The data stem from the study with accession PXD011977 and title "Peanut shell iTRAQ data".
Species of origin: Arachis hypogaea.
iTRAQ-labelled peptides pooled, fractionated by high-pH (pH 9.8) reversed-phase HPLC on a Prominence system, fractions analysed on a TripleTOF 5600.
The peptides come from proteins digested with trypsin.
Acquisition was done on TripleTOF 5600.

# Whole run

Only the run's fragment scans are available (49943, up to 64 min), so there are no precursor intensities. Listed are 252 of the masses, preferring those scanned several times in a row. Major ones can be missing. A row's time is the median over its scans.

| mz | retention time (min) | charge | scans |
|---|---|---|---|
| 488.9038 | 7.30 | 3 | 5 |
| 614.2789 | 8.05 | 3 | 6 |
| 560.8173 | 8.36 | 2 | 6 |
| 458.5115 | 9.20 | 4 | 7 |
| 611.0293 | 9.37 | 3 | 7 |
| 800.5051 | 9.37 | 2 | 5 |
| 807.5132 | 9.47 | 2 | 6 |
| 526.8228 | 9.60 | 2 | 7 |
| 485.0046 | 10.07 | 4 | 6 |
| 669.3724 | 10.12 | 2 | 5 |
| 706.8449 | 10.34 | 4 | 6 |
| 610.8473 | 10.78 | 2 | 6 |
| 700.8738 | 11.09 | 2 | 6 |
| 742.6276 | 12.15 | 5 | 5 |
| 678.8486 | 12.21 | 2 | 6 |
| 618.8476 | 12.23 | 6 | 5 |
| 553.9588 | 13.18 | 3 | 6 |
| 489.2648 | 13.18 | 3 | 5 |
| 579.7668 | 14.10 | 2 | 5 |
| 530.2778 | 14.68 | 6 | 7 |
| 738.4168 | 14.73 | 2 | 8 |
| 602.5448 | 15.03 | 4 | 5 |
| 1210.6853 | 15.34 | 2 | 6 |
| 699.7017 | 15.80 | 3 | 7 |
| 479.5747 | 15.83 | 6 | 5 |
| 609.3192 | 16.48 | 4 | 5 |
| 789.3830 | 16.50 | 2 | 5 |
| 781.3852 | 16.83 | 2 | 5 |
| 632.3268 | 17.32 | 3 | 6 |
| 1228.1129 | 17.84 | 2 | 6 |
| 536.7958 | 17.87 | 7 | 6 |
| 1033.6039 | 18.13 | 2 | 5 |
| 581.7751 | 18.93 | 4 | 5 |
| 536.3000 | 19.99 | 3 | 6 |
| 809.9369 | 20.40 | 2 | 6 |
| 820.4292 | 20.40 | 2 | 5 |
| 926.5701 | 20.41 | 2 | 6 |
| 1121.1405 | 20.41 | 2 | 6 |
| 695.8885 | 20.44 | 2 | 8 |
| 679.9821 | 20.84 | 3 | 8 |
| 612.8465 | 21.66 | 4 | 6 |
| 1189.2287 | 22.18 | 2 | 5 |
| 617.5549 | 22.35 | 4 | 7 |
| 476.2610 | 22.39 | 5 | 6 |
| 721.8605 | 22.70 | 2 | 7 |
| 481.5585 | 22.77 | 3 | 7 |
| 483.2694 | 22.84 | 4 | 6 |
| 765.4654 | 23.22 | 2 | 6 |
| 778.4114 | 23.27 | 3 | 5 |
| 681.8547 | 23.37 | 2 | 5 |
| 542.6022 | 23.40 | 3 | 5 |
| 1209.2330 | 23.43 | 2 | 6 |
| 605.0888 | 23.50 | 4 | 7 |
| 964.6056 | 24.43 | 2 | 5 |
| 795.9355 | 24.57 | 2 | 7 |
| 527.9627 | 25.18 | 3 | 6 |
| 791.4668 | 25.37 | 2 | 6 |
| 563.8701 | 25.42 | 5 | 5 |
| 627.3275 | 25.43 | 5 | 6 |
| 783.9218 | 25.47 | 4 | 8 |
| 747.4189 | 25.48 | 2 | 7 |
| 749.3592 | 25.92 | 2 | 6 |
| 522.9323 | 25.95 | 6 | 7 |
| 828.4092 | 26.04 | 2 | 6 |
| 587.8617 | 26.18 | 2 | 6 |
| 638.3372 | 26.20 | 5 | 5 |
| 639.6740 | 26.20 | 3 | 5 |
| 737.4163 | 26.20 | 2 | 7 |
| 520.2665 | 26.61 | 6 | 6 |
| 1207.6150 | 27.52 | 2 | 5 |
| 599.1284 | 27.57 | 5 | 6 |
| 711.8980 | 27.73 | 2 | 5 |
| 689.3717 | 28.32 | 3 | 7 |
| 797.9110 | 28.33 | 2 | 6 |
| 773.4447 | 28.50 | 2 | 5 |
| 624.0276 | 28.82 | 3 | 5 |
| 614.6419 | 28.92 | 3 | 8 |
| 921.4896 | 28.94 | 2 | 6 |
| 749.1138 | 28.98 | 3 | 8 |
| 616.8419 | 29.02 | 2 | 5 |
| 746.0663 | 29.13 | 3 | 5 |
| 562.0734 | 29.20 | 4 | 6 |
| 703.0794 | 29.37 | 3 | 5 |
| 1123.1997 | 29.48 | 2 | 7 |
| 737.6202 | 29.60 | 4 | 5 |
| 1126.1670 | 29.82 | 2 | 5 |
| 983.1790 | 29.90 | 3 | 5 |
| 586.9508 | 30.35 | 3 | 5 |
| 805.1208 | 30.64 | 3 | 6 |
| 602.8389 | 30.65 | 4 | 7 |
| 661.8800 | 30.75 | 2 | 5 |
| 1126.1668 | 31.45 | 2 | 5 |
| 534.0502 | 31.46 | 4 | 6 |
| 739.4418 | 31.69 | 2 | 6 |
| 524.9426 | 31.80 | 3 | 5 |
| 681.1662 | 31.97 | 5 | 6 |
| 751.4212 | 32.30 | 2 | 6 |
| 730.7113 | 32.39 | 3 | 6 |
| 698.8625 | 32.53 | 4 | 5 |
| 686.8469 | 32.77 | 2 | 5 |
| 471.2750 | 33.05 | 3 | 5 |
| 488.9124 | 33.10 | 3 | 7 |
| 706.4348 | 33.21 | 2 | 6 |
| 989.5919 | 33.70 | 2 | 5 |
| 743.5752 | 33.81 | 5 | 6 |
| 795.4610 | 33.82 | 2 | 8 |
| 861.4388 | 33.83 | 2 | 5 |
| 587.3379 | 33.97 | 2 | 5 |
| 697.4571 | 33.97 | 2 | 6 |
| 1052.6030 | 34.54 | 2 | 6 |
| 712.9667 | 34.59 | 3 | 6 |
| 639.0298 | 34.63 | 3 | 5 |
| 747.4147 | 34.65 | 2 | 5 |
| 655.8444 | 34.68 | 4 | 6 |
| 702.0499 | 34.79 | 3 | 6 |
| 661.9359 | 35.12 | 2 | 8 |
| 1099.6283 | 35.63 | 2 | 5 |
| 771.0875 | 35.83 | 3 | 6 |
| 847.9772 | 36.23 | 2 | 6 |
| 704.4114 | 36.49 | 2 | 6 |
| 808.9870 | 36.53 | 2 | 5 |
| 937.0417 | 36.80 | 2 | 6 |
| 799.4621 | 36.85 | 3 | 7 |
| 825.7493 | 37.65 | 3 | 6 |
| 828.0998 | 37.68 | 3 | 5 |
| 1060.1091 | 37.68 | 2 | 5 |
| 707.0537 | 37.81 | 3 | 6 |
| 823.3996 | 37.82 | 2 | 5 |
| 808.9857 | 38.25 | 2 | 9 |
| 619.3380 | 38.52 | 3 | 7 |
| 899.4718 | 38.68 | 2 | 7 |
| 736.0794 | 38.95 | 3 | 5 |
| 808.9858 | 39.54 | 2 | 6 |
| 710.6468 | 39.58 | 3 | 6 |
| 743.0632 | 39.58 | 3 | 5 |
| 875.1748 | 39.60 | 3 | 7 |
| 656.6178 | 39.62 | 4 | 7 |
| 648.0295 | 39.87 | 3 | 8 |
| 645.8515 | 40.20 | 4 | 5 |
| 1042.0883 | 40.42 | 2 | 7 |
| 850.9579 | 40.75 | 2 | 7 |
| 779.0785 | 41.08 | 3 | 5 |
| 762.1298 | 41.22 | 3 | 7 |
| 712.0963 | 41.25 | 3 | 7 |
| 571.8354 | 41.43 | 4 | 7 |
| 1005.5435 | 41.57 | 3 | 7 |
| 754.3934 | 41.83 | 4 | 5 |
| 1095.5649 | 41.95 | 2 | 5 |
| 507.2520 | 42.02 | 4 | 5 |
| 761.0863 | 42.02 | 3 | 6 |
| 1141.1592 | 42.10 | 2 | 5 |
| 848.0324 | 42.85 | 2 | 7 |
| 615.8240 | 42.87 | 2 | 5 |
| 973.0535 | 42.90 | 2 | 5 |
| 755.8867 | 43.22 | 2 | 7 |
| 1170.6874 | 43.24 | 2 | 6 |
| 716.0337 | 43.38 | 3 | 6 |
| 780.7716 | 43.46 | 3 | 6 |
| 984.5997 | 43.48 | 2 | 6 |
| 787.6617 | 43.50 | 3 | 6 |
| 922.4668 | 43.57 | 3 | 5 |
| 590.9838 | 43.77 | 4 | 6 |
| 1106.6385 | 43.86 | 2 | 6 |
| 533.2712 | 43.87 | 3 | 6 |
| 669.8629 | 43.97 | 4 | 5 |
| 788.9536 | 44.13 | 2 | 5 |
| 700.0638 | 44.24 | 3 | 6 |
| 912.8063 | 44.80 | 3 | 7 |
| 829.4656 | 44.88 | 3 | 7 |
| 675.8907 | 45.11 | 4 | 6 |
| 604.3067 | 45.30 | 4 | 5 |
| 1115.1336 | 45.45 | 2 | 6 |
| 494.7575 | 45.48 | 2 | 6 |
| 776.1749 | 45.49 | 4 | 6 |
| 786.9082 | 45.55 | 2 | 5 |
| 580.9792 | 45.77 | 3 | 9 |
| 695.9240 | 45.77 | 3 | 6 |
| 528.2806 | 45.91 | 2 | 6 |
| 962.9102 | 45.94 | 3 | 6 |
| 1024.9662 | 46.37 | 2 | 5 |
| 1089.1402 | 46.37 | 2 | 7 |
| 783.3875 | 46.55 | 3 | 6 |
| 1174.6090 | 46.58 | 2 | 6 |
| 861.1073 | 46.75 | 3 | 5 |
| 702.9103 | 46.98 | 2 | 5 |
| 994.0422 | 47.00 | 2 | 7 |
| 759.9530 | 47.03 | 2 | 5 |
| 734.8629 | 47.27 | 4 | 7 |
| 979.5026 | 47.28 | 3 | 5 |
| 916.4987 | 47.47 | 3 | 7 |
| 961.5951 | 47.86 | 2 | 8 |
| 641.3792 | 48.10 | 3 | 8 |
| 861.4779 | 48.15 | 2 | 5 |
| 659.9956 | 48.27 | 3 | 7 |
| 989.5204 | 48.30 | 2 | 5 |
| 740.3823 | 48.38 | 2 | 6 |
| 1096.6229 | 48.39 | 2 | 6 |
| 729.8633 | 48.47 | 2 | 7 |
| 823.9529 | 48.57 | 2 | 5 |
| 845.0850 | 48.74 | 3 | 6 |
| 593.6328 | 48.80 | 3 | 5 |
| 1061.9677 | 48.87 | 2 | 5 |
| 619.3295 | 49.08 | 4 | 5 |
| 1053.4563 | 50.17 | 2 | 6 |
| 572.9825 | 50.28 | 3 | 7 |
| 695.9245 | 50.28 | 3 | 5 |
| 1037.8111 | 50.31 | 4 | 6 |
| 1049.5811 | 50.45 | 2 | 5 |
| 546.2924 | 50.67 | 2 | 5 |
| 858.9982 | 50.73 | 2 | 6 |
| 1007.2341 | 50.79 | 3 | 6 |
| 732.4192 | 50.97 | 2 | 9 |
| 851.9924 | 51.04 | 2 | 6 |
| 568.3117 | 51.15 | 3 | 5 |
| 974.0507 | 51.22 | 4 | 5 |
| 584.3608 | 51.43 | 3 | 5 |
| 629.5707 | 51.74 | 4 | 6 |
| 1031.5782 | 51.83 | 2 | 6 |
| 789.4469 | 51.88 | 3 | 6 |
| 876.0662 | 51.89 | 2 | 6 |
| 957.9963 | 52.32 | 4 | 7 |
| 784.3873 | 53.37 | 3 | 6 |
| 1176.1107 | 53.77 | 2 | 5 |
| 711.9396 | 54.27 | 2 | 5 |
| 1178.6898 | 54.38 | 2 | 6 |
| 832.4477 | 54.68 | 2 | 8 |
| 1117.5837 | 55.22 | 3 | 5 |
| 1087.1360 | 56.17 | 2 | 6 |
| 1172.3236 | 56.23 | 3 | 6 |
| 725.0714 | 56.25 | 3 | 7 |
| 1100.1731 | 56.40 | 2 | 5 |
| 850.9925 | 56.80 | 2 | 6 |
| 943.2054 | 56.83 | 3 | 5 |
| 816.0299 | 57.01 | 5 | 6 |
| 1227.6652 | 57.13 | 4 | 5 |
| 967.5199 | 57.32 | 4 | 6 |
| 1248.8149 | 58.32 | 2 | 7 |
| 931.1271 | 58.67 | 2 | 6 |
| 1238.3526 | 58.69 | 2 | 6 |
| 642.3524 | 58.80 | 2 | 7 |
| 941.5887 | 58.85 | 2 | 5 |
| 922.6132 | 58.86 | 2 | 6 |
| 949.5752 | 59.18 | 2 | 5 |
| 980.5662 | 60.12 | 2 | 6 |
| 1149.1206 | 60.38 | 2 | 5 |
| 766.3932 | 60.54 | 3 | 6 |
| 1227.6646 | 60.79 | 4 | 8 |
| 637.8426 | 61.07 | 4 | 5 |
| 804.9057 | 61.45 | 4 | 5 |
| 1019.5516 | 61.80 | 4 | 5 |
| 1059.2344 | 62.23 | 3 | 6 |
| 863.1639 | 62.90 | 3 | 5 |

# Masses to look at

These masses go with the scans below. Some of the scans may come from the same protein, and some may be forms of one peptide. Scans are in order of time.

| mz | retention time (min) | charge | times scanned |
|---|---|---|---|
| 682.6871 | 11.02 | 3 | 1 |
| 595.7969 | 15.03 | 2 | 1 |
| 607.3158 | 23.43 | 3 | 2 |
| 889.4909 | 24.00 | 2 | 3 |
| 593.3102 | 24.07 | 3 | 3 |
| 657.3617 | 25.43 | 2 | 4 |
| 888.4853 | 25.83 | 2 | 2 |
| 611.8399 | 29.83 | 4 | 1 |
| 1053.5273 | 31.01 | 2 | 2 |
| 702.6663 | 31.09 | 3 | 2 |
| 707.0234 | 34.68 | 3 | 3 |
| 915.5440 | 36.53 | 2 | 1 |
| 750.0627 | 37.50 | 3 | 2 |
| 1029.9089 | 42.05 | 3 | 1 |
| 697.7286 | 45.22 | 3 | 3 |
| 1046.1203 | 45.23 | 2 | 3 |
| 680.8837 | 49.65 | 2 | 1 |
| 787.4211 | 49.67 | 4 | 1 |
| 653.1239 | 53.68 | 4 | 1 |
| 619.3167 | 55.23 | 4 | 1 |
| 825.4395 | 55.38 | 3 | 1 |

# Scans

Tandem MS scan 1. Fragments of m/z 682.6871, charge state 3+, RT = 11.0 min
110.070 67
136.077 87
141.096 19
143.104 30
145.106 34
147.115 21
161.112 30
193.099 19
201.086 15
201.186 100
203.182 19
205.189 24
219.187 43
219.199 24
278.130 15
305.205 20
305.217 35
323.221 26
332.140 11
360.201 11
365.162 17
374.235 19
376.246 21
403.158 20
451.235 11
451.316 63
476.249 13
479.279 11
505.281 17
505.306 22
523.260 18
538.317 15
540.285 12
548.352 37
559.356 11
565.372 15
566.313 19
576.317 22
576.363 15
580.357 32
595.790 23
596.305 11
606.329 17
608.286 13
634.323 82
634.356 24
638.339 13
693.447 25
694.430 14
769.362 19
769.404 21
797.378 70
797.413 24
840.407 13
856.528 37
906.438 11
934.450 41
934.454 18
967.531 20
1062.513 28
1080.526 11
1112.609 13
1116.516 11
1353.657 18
Peptide call: (itraq8)-AEEYHQQYLEK(itraq8)
Confidence: 99%
Source protein: peptide-methionine (S)-S-oxide reductase (Ahy_B03g068685, A0A445AAR3)
Fragment matches: [(451.316, "y1"), (580.357, "y2"), (693.447, "y3"), (1112.609, "y6"), (376.246, "b1"), (634.323, "b3"), (797.413, "b4"), (934.454, "b5"), (1062.513, "b6"), (595.790, "b7++"), (1353.657, "b8"), (967.531, "y5-NH3"), (606.329, "a3"), (769.404, "a4"), (110.070, "immonium H"), (136.077, "immonium Y")]

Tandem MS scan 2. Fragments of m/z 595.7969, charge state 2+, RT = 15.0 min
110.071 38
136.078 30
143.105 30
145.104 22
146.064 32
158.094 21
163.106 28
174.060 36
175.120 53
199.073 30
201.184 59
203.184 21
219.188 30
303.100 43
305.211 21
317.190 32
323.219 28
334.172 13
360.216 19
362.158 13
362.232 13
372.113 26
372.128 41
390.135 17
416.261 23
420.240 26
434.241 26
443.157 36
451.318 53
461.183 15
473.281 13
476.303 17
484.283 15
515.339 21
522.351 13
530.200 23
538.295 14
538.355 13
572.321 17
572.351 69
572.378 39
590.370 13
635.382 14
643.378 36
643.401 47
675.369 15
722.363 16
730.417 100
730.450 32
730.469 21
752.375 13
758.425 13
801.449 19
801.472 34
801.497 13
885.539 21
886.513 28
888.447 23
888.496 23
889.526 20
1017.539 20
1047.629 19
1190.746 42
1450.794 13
Peptide call: (ac)-MESASAGVVAAR
Confidence: 99%
Source protein: J domain-containing protein (Ahy_B03g065578, A0A445A1Y9)
Fragment matches: [(175.120, "y1"), (317.190, "y3"), (416.261, "y4"), (515.339, "y5"), (572.351, "y6"), (643.378, "y7"), (730.417, "y8"), (801.449, "y9"), (888.496, "y10"), (1017.539, "y11"), (174.060, "b1"), (303.100, "b2"), (390.135, "b3"), (158.094, "y1-NH3"), (372.128, "b3-H2O"), (443.157, "b4-H2O"), (530.200, "b5-H2O"), (146.064, "a1")]

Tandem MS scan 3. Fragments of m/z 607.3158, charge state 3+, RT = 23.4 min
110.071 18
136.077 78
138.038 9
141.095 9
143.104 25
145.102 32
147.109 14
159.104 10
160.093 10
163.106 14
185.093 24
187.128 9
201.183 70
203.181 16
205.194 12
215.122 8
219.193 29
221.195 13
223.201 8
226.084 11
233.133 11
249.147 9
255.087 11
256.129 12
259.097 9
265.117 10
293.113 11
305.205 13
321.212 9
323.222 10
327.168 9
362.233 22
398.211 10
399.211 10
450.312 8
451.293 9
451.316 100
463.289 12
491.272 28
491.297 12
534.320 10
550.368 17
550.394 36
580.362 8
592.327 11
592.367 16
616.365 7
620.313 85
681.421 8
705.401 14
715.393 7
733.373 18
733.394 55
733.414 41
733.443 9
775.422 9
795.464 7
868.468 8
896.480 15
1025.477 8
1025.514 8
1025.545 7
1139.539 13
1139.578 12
Peptide call: (itraq8)-GEELYENMVK(itraq8)
Confidence: 99%
Source protein: Putative carbohydrate esterase (Ahy_B09g099961, A0A444XVD5)
Fragment matches: [(451.316, "y1"), (550.394, "y2"), (681.421, "y3"), (795.464, "y4"), (362.233, "b1"), (491.272, "b2"), (620.313, "b3"), (733.394, "b4"), (896.480, "b5"), (1025.514, "b6"), (1139.539, "b7"), (715.393, "b4-H2O"), (463.289, "a2"), (592.327, "a3"), (705.401, "a4"), (868.468, "a5"), (265.117, "internal YE-CO"), (293.113, "internal YE"), (136.077, "immonium Y")]

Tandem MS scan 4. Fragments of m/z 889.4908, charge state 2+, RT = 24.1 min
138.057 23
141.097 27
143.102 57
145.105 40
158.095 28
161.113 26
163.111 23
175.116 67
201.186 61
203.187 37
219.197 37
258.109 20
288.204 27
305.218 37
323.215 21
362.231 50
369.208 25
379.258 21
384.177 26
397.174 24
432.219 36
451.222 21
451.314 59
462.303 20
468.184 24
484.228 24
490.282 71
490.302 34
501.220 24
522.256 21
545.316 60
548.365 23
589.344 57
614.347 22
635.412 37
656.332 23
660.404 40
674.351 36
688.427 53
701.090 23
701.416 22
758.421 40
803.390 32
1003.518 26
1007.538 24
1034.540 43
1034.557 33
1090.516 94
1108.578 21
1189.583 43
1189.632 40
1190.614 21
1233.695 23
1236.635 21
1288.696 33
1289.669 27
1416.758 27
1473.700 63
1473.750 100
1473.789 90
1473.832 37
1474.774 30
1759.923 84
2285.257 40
Peptide call: (itraq8)-GQVVSTVEEIQER
Confidence: 99%
Source protein: t-SNARE coiled-coil homology domain-containing protein (Ahy_B08g093737, A0A444Y6V3)
Fragment matches: [(175.116, "y1"), (432.219, "y3"), (674.351, "y5"), (803.390, "y6"), (1003.518, "y8"), (1090.516, "y9"), (1189.583, "y10"), (1288.696, "y11"), (1416.758, "y12"), (362.231, "b1"), (490.302, "b2"), (688.427, "b4"), (158.095, "y1-NH3"), (656.332, "y5-H2O"), (758.421, "b5-NH3"), (462.303, "a2")]

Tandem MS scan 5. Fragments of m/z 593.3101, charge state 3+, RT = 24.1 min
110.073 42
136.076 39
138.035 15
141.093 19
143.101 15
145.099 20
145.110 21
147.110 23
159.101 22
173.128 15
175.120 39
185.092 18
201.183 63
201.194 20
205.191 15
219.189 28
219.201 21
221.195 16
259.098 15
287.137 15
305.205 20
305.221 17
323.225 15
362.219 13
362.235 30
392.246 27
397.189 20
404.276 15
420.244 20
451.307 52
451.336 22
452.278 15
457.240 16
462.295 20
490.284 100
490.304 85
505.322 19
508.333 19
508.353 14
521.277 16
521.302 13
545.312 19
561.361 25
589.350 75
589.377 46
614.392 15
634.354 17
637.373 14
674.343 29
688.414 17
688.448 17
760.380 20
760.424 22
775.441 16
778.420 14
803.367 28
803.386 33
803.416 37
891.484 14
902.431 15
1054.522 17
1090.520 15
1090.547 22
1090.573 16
The same neutral mass as scan 4, in a different charge state and at about the same time. Shared peaks include scan 4's b1, y1, y5 and y6.
Peptide call: (itraq8)-GQVVSTVEEIQER
Confidence: 99%
Source protein: t-SNARE coiled-coil homology domain-containing protein (Ahy_B08g093737, A0A444Y6V3)
Fragment matches: [(175.120, "y1"), (545.312, "y4"), (674.343, "y5"), (803.386, "y6"), (1090.547, "y9"), (362.235, "b1"), (490.284, "b2"), (589.350, "b3"), (287.137, "y2-NH3"), (462.295, "a2"), (561.361, "a3")]

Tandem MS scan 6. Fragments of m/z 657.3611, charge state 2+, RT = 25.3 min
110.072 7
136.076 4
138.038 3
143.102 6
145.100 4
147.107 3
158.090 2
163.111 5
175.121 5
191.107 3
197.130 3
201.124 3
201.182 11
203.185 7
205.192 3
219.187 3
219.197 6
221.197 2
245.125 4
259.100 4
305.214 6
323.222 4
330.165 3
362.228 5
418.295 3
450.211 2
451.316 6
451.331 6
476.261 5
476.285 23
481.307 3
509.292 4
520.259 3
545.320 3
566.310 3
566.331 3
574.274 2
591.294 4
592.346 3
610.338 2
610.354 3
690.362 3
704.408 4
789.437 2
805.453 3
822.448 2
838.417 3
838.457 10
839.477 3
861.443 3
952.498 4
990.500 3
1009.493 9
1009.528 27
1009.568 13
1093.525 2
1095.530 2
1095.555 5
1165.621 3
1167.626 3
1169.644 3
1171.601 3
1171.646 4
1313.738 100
Peptide call: (itraq8)-GFTLDLTSR
Confidence: 99%
Source protein: phosphoribosylformylglycinamidine synthase (Ahy_A08g040231, A0A445BYL8)
Fragment matches: [(175.121, "y1"), (476.285, "y4"), (704.408, "y6"), (805.453, "y7"), (952.498, "y8"), (362.228, "b1"), (610.354, "b3"), (838.457, "b5"), (158.090, "y1-NH3"), (245.125, "y2-NH3"), (574.274, "y5-NH3"), (592.346, "b3-H2O"), (481.307, "a2"), (1313.738, "prec"), (305.214, "intact tag")]

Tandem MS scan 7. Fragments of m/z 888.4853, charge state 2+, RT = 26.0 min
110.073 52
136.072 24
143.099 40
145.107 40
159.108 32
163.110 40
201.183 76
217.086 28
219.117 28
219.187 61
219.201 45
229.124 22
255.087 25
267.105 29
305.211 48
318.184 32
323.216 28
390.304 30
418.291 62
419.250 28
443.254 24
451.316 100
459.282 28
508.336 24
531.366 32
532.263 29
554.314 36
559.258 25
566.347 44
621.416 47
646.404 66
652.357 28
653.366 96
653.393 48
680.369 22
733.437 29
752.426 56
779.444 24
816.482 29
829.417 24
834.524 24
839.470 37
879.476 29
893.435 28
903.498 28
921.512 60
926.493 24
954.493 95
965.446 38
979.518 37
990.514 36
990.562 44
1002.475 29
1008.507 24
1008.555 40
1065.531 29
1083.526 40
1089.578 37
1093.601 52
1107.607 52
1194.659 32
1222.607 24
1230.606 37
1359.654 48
Peptide call: AFVVHELEDDLGK(itraq8)
Confidence: 99%
Source protein: Superoxide dismutase [Cu-Zn] (Ahy_A03g016970, A0A445E4U2)
Fragment matches: [(451.316, "y1"), (508.336, "y2"), (621.416, "y3"), (1093.601, "y7"), (680.369, "y9++"), (219.117, "b2"), (318.184, "b3"), (554.314, "b5"), (879.476, "prec-H2O++"), (110.073, "immonium H"), (305.211, "intact tag")]

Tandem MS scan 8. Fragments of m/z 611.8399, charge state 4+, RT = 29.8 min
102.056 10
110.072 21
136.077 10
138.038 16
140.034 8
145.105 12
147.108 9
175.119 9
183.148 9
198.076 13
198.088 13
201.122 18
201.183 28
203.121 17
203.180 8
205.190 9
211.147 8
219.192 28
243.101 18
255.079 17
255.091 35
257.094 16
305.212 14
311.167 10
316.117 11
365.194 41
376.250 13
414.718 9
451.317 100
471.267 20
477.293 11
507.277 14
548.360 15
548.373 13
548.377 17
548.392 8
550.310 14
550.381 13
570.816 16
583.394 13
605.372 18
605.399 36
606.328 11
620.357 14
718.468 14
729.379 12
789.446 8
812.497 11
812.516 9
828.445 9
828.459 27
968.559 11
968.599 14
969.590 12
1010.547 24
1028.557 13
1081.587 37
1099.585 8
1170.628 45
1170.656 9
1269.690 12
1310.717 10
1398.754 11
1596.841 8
Peptide call: (itraq8)-ATHDVLSAAVEGGTLLGPK(itraq8)
Confidence: 99%
Source protein: Pentacotripeptide-repeat region of PRORP domain-containing protein (Ahy_B01g056605, A0A445AZ87)
Fragment matches: [(451.317, "y1"), (548.373, "y2"), (605.399, "y3"), (718.468, "y4"), (376.250, "b1"), (477.293, "b2"), (729.379, "b4"), (365.194, "b4++"), (828.445, "b5"), (471.267, "b6++"), (1028.557, "b7"), (1099.585, "b8"), (550.310, "b8++"), (1170.628, "b9"), (1269.690, "b10"), (1398.754, "b11"), (1010.547, "b7-H2O"), (1081.587, "b8-H2O"), (201.122, "internal LS"), (102.056, "immonium E"), (110.072, "immonium H"), (305.212, "intact tag")]

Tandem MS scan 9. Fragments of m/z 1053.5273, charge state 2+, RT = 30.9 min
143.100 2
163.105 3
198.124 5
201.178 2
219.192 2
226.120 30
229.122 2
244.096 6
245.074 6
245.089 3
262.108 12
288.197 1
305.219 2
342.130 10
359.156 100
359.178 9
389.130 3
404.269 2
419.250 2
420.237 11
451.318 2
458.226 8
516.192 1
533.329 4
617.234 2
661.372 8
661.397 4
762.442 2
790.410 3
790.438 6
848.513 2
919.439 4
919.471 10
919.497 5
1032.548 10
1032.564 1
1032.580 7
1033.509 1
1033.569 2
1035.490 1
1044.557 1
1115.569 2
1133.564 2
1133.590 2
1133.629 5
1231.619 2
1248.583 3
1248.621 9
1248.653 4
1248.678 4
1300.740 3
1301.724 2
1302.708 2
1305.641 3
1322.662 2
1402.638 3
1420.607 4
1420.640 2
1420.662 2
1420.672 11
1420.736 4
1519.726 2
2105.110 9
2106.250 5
Peptide call: (itraq8)-DLQEEITDGDVEVPQD
Confidence: 99%
Source protein: a variant or close relative of 60S ribosomal protein L12 (Ahy_A08g039308, A0A445BVX4)
Fragment matches: [(262.108, "y2"), (359.156, "y3"), (458.226, "y4"), (420.237, "b1"), (533.329, "b2"), (661.372, "b3"), (790.438, "b4"), (919.471, "b5"), (1032.548, "b6"), (1133.590, "b7"), (1248.621, "b8"), (1305.641, "b9"), (1420.672, "b10"), (1519.726, "b11"), (244.096, "y2-H2O"), (245.074, "y2-NH3"), (342.130, "y3-NH3"), (1115.569, "b7-H2O"), (1231.619, "b8-NH3"), (1402.638, "b10-H2O"), (198.124, "internal PQ-CO"), (226.120, "internal PQ"), (389.130, "internal TDGD")]

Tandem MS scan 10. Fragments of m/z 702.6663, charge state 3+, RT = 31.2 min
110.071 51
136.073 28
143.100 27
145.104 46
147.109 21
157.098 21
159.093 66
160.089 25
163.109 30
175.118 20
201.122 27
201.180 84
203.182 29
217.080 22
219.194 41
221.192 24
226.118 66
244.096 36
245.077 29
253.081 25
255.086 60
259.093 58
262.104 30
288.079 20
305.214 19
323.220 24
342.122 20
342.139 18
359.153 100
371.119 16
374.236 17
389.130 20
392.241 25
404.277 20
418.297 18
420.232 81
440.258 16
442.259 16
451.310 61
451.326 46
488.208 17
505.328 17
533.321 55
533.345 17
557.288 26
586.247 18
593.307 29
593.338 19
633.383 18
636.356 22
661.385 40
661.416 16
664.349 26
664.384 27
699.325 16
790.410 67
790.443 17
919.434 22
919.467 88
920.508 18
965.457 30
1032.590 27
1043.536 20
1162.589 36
The same neutral mass as scan 9, at another charge and at about the same time. Recurring here: that scan's b1, b2, b3, b5, y2 and y3.
Peptide call: (itraq8)-DLQEEITDGDVEVPQD
Confidence: 90%
Source protein: a variant or close relative of 60S ribosomal protein L12 (Ahy_A08g039308, A0A445BVX4)
Fragment matches: [(262.104, "y2"), (359.153, "y3"), (420.232, "b1"), (533.321, "b2"), (661.385, "b3"), (790.410, "b4"), (919.467, "b5"), (244.096, "y2-H2O"), (245.077, "y2-NH3"), (392.241, "a1"), (505.328, "a2"), (633.383, "a3"), (288.079, "internal DGD"), (389.130, "internal TDGD")]

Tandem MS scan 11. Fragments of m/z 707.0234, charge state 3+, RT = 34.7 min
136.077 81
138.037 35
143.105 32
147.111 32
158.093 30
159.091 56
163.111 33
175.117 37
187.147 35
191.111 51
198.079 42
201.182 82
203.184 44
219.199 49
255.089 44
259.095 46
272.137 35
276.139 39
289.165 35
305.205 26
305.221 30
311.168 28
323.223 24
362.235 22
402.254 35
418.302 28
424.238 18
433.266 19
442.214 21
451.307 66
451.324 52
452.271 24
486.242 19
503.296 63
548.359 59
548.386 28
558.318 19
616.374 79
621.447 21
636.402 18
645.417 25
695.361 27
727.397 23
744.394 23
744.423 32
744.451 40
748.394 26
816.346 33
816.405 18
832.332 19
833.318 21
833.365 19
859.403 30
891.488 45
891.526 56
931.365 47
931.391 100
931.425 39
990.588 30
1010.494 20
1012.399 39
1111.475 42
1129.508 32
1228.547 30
Peptide call: VSGWRDDDPTVFQLTIGGR
Confidence: 99%
Source protein: Uncharacterized protein (Ahy_A07g035610, A0A445CE79)
Fragment matches: [(175.117, "y1"), (289.165, "y3"), (503.296, "y5"), (616.374, "y6"), (744.423, "y7"), (891.488, "y8"), (990.588, "y9"), (1010.494, "y18++"), (931.391, "b8"), (1129.508, "b10"), (1228.547, "b11"), (859.403, "b15++"), (158.093, "y1-NH3"), (272.137, "y3-NH3"), (727.397, "y7-NH3"), (1111.475, "b10-H2O"), (159.091, "immonium W")]

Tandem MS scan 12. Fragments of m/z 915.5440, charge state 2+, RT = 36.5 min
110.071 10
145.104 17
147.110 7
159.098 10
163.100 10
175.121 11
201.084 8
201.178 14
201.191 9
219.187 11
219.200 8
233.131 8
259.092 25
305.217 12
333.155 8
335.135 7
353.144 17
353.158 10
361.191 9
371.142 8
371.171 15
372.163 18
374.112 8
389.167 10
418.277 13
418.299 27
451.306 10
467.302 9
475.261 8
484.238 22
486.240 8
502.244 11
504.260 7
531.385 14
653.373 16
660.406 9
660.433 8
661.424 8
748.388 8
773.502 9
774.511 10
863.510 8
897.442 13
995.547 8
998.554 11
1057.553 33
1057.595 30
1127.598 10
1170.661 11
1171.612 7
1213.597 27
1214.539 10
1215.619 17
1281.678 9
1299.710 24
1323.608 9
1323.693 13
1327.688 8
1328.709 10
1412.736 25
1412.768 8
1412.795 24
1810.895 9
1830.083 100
Peptide call: (itraq8)-IIEIPSVSGENLVR
Confidence: 90%
Source protein: Pentacotripeptide-repeat region of PRORP domain-containing protein (Ahy_A05g022337, A0A445D0C4)
Fragment matches: [(175.121, "y1"), (1057.553, "y10"), (1170.661, "y11"), (1299.710, "y12"), (1412.768, "y13"), (418.299, "b1"), (531.385, "b2"), (660.433, "b3"), (773.502, "b4"), (1281.678, "y12-H2O"), (1830.083, "prec"), (305.217, "intact tag")]

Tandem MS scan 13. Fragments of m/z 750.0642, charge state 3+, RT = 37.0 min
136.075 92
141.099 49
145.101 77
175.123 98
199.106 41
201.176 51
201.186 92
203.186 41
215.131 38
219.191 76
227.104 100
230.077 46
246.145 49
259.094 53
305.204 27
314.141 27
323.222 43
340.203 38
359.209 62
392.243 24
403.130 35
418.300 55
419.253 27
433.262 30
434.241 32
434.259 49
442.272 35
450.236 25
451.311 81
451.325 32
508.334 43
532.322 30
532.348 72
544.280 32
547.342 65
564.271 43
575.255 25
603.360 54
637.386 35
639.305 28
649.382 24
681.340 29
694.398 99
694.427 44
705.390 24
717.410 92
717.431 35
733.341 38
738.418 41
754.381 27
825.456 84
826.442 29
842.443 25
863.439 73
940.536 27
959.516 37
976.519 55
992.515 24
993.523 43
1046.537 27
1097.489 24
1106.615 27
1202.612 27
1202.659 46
Peptide call: (itraq8)-LNANLESPEIIWNSSTR
Confidence: 99%
Source protein: J domain-containing protein (Ahy_B03g065578, A0A445A1Y9)
Fragment matches: [(450.236, "y4"), (564.271, "y5"), (863.439, "y7"), (976.519, "y8"), (1202.612, "y10"), (418.300, "b1"), (532.348, "b2"), (717.410, "b4"), (544.280, "y9-H2O++")]

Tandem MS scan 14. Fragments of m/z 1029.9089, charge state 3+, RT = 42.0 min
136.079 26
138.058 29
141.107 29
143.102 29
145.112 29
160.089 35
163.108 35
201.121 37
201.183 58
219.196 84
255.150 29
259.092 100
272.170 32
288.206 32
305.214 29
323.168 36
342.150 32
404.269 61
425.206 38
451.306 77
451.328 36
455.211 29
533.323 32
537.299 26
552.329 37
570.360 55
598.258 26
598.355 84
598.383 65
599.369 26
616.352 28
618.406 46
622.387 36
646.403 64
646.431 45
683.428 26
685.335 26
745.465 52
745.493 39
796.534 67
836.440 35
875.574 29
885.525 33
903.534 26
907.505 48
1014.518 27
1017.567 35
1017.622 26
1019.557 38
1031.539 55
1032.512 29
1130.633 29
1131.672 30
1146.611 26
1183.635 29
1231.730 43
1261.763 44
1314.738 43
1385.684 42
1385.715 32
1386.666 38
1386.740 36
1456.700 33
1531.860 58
Peptide call: (itraq8)-VEIVGTNITTQAVAPAANGGFGNLGGVPR isolated at M+3
Confidence: 40%
Other candidates: (itraq8)-VEIVGTNITTQAVAPAANGGFGN(deam)LGGVPR isolated at M+2 (confidence 35%); (itraq8)-VEIVGTNITTQAVAPAAN(deam)GGFGNLGGVPR isolated at M+2 (confidence 15%)
The extra dalton could be deamidation or an isotope peak.
Source protein: RRM domain-containing protein (Ahy_A08g039194, A0A445BVK4)
Fragment matches for the leading candidate: [(272.170, "y2"), (598.355, "y6"), (533.323, "b2"), (646.403, "b3"), (745.465, "b4"), (903.534, "b6"), (1017.567, "b7"), (1231.730, "b9"), (1531.860, "b12"), (885.525, "b6-H2O"), (1314.738, "b10-H2O"), (618.406, "a3")]

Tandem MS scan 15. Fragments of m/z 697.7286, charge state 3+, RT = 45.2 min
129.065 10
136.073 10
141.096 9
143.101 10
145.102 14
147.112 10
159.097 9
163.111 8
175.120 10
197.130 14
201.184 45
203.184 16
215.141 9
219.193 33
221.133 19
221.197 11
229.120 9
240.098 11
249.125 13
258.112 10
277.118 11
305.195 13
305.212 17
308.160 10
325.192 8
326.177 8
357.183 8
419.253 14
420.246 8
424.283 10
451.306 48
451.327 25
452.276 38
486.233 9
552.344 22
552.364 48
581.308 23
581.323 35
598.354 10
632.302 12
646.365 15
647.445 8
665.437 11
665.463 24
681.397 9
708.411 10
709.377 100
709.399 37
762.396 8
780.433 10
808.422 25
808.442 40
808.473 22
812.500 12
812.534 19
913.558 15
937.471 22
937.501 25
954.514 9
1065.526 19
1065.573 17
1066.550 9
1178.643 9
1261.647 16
Peptide call: (itraq8)-FEQVEQLTFLTK(itraq8)
Confidence: 99%
Source protein: Eukaryotic translation initiation factor 3 subunit C (Ahy_B05g078642, A0A444Z7Q6)
Fragment matches: [(552.364, "y2"), (665.463, "y3"), (812.534, "y4"), (913.558, "y5"), (452.276, "b1"), (581.323, "b2"), (709.377, "b3"), (808.442, "b4"), (937.501, "b5"), (1178.643, "b7"), (647.445, "y3-H2O"), (424.283, "a1"), (681.397, "a3"), (305.212, "intact tag")]

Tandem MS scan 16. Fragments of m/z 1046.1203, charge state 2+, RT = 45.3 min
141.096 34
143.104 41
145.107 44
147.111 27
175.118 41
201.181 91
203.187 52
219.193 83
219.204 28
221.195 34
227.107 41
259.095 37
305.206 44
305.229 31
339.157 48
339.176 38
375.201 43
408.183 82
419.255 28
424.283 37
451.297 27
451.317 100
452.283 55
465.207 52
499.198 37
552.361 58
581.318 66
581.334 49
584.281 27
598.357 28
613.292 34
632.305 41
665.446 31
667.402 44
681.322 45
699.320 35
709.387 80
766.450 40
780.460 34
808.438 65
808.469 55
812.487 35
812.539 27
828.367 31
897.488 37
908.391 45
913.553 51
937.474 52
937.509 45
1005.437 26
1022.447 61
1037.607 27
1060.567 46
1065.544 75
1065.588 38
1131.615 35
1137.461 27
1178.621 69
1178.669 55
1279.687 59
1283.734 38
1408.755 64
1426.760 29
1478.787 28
The same neutral mass as scan 15, in a different charge state and at about the same time. Recurring here: that scan's b1, b2, b3, b4, b5, b7, y2 and y5.
Peptide call: (itraq8)-FEQVEQLTFLTK(itraq8)
Confidence: 99%
Source protein: Eukaryotic translation initiation factor 3 subunit C (Ahy_B05g078642, A0A444Z7Q6)
Fragment matches: [(451.317, "y1"), (552.361, "y2"), (665.446, "y3"), (913.553, "y5"), (1283.734, "y8"), (452.283, "b1"), (581.318, "b2"), (709.387, "b3"), (808.438, "b4"), (937.509, "b5"), (1065.544, "b6"), (1178.621, "b7"), (1279.687, "b8"), (1426.760, "b9"), (1408.755, "b9-H2O"), (424.283, "a1"), (1037.607, "prec-NH3++")]

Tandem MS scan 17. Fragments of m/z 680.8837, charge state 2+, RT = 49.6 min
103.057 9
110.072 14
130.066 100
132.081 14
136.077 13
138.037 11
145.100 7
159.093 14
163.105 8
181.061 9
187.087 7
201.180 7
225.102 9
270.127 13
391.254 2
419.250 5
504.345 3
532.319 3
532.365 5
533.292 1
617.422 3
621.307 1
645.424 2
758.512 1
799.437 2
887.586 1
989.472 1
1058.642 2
Peptide call: unidentified

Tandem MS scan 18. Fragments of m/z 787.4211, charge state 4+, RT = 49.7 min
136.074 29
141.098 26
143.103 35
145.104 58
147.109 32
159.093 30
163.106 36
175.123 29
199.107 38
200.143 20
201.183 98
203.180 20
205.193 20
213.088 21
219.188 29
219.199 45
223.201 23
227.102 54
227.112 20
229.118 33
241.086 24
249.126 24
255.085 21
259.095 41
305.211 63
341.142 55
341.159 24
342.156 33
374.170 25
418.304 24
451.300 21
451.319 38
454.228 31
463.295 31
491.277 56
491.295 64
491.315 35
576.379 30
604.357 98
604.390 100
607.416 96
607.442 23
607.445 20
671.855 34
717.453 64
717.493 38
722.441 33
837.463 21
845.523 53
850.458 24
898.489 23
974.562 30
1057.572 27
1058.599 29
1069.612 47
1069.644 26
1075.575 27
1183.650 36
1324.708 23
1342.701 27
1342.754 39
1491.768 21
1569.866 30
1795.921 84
Peptide call: (itraq8)-WLLQETFEPENLGTDSFLDK(itraq8)R
Confidence: 99%
Source protein: phosphoribosylformylglycinamidine synthase (Ahy_A08g040231, A0A445BYL8)
Fragment matches: [(607.416, "y2"), (722.441, "y3"), (1069.644, "y6"), (1342.701, "y9"), (671.855, "y9++"), (1569.866, "y11"), (1795.921, "y13"), (898.489, "y13++"), (491.295, "b1"), (717.453, "b3"), (845.523, "b4"), (974.562, "b5"), (1324.708, "y9-H2O"), (1058.599, "b6-NH3"), (463.295, "a1"), (576.379, "a2"), (341.142, "internal PEN"), (374.170, "internal FEP"), (454.228, "internal PENL"), (159.093, "immonium W"), (305.211, "intact tag")]

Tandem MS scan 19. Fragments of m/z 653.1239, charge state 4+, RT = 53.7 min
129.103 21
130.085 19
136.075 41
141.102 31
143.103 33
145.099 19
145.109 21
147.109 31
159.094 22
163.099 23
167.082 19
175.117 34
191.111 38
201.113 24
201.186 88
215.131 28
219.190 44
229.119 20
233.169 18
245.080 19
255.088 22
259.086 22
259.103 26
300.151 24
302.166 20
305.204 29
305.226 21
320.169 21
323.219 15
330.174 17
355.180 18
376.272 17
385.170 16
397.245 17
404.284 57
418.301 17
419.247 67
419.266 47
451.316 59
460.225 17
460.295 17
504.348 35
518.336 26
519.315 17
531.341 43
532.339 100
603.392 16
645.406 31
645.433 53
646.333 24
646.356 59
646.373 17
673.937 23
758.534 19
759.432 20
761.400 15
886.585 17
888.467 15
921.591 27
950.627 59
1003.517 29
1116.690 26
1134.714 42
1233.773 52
Peptide call: (itraq8)-VNK(itraq8)PSVIFIDEIDALATR
Confidence: 99%
Source protein: AAA+ ATPase domain-containing protein (Ahy_B03g064520, A0A444ZZQ0)
Fragment matches: [(175.117, "y1"), (460.295, "y4"), (646.356, "y6"), (759.432, "y7"), (888.467, "y8"), (1003.517, "y9"), (404.284, "b1"), (950.627, "b3"), (1134.714, "b5"), (1233.773, "b6"), (673.937, "b7++"), (330.174, "y3-NH3"), (1116.690, "b5-H2O"), (397.245, "internal PSVI")]

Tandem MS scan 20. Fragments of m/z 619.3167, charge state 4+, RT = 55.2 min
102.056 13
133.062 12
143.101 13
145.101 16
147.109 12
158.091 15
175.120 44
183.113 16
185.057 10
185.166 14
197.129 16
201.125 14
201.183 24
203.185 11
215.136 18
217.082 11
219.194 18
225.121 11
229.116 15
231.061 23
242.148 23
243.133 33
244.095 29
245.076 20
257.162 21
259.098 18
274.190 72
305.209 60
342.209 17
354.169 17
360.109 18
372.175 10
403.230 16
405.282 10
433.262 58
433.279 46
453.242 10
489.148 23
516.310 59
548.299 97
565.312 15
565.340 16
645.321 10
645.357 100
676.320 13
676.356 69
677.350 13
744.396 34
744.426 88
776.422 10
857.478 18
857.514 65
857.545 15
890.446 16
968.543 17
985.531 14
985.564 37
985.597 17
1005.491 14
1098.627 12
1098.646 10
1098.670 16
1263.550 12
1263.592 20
Peptide call: (itraq8)-QDQVDDEELLQLVELEVR
Confidence: 99%
Source protein: Elongation factor Tu (Ahy_B03g068713, A0A445AB33)
Fragment matches: [(175.120, "y1"), (274.190, "y2"), (403.230, "y3"), (516.310, "y4"), (645.357, "y5"), (744.426, "y6"), (857.514, "y7"), (985.564, "y8"), (1098.646, "y9"), (433.279, "b1"), (548.299, "b2"), (676.356, "b3"), (890.446, "b5"), (1005.491, "b6"), (1263.550, "b8"), (158.091, "y1-NH3"), (257.162, "y2-NH3"), (968.543, "y8-NH3"), (405.282, "a1"), (201.125, "internal VE-CO"), (217.082, "internal DE-CO"), (229.116, "internal VE"), (231.061, "internal DD"), (242.148, "internal LQ"), (243.133, "internal EL"), (244.095, "internal DQ"), (245.076, "internal DE"), (354.169, "internal EEL-H2O"), (372.175, "internal EEL"), (489.148, "internal DDEE"), (102.056, "immonium E")]

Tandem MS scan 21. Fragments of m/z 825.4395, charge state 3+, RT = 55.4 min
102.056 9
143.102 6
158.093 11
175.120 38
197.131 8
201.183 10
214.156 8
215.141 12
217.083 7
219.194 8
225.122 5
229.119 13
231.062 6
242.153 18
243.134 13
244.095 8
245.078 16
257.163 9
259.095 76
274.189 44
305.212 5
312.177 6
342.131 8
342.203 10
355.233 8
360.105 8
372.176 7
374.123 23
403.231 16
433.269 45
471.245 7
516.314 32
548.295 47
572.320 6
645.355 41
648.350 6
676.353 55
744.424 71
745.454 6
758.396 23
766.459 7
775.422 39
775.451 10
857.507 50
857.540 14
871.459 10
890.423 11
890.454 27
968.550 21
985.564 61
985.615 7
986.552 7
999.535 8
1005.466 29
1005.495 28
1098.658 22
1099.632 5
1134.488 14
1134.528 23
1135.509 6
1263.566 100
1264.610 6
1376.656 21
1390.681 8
The same neutral mass as scan 20, in a different charge state and at about the same time. Recurring here: that scan's y2, y3, y4, y5, y6, y7, y8 and y9.
Peptide call: (itraq8)-QDQVDDEELLQLVELEVR
Confidence: 99%
Source protein: Elongation factor Tu (Ahy_B03g068713, A0A445AB33)
Fragment matches: [(175.120, "y1"), (274.189, "y2"), (403.231, "y3"), (516.314, "y4"), (645.355, "y5"), (744.424, "y6"), (857.507, "y7"), (985.564, "y8"), (1098.658, "y9"), (433.269, "b1"), (548.295, "b2"), (676.353, "b3"), (775.422, "b4"), (890.454, "b5"), (1005.466, "b6"), (1134.528, "b7"), (1263.566, "b8"), (1376.656, "b9"), (158.093, "y1-NH3"), (257.163, "y2-NH3"), (968.550, "y8-NH3"), (758.396, "b4-NH3"), (648.350, "a3"), (215.141, "internal EL-CO"), (217.083, "internal DE-CO"), (225.122, "internal EL-H2O"), (229.119, "internal VE"), (231.062, "internal DD"), (243.134, "internal EL"), (244.095, "internal DQ"), (245.078, "internal DE"), (342.203, "internal LVE"), (355.233, "internal LLQ"), (360.105, "internal DDE"), (372.176, "internal EEL"), (471.245, "internal VELE"), (102.056, "immonium E"), (305.212, "intact tag")]

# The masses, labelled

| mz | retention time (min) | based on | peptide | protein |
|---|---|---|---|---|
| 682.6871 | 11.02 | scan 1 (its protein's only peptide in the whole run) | (itraq8)-AEEYHQQYLEK(itraq8) | peptide-methionine (S)-S-oxide reductase (A0A445AAR3) (rests on one peptide) |
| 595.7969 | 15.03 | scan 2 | (ac)-MESASAGVVAAR | J domain-containing protein (A0A445A1Y9) |
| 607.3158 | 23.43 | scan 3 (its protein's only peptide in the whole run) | (itraq8)-GEELYENMVK(itraq8) | Putative carbohydrate esterase (A0A444XVD5) (rests on one peptide) |
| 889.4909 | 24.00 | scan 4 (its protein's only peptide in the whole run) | (itraq8)-GQVVSTVEEIQER | t-SNARE coiled-coil homology domain-containing protein (A0A444Y6V3) (rests on one peptide) |
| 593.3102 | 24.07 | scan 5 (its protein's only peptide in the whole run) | (itraq8)-GQVVSTVEEIQER | t-SNARE coiled-coil homology domain-containing protein (A0A444Y6V3) (rests on one peptide) |
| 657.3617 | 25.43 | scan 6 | (itraq8)-GFTLDLTSR | phosphoribosylformylglycinamidine synthase (A0A445BYL8) |
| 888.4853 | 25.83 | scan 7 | AFVVHELEDDLGK(itraq8) | Superoxide dismutase [Cu-Zn] (A0A445E4U2) |
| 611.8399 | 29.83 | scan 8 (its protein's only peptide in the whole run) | (itraq8)-ATHDVLSAAVEGGTLLGPK(itraq8) | Pentacotripeptide-repeat region of PRORP domain-containing protein (A0A445AZ87) (rests on one peptide) |
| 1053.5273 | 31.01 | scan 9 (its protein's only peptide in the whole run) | (itraq8)-DLQEEITDGDVEVPQD | a variant or close relative of 60S ribosomal protein L12 (A0A445BVX4) (rests on one peptide) |
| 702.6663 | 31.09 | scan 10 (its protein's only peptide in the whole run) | (itraq8)-DLQEEITDGDVEVPQD | a variant or close relative of 60S ribosomal protein L12 (A0A445BVX4) (rests on one peptide) |
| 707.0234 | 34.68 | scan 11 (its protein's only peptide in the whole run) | VSGWRDDDPTVFQLTIGGR | Uncharacterized protein (A0A445CE79) (rests on one peptide) |
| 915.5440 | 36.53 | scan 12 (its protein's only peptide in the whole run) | (itraq8)-IIEIPSVSGENLVR | Pentacotripeptide-repeat region of PRORP domain-containing protein (A0A445D0C4) (rests on one peptide) |
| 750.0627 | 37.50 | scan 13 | (itraq8)-LNANLESPEIIWNSSTR | J domain-containing protein (A0A445A1Y9) |
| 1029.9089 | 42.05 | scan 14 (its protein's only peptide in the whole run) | (itraq8)-VEIVGTNITTQAVAPAANGGFGNLGGVPR isolated at M+3 (uncertain) | RRM domain-containing protein (A0A445BVK4) (rests on one peptide) |
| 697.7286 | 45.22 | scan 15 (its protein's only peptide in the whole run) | (itraq8)-FEQVEQLTFLTK(itraq8) | Eukaryotic translation initiation factor 3 subunit C (A0A444Z7Q6) (rests on one peptide) |
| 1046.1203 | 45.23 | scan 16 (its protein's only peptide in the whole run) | (itraq8)-FEQVEQLTFLTK(itraq8) | Eukaryotic translation initiation factor 3 subunit C (A0A444Z7Q6) (rests on one peptide) |
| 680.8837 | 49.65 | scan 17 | unknown | - |
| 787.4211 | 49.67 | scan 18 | (itraq8)-WLLQETFEPENLGTDSFLDK(itraq8)R | phosphoribosylformylglycinamidine synthase (A0A445BYL8) |
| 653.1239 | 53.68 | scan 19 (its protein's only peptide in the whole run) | (itraq8)-VNK(itraq8)PSVIFIDEIDALATR | AAA+ ATPase domain-containing protein (A0A444ZZQ0) (rests on one peptide) |
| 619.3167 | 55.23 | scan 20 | (itraq8)-QDQVDDEELLQLVELEVR | Elongation factor Tu (A0A445AB33) |
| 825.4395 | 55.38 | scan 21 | (itraq8)-QDQVDDEELLQLVELEVR | Elongation factor Tu (A0A445AB33) |

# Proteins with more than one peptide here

- Scans 2 and 13: 2 peptides of J domain-containing protein (Ahy_B03g065578, A0A445A1Y9). These scans cover residues 1-12 and 1895-1911 of its 2610 residues.
- Scans 6 and 18: 2 peptides of phosphoribosylformylglycinamidine synthase (Ahy_A08g040231, A0A445BYL8). These scans cover residues 185-205 and 1048-1056 of its 1448 residues.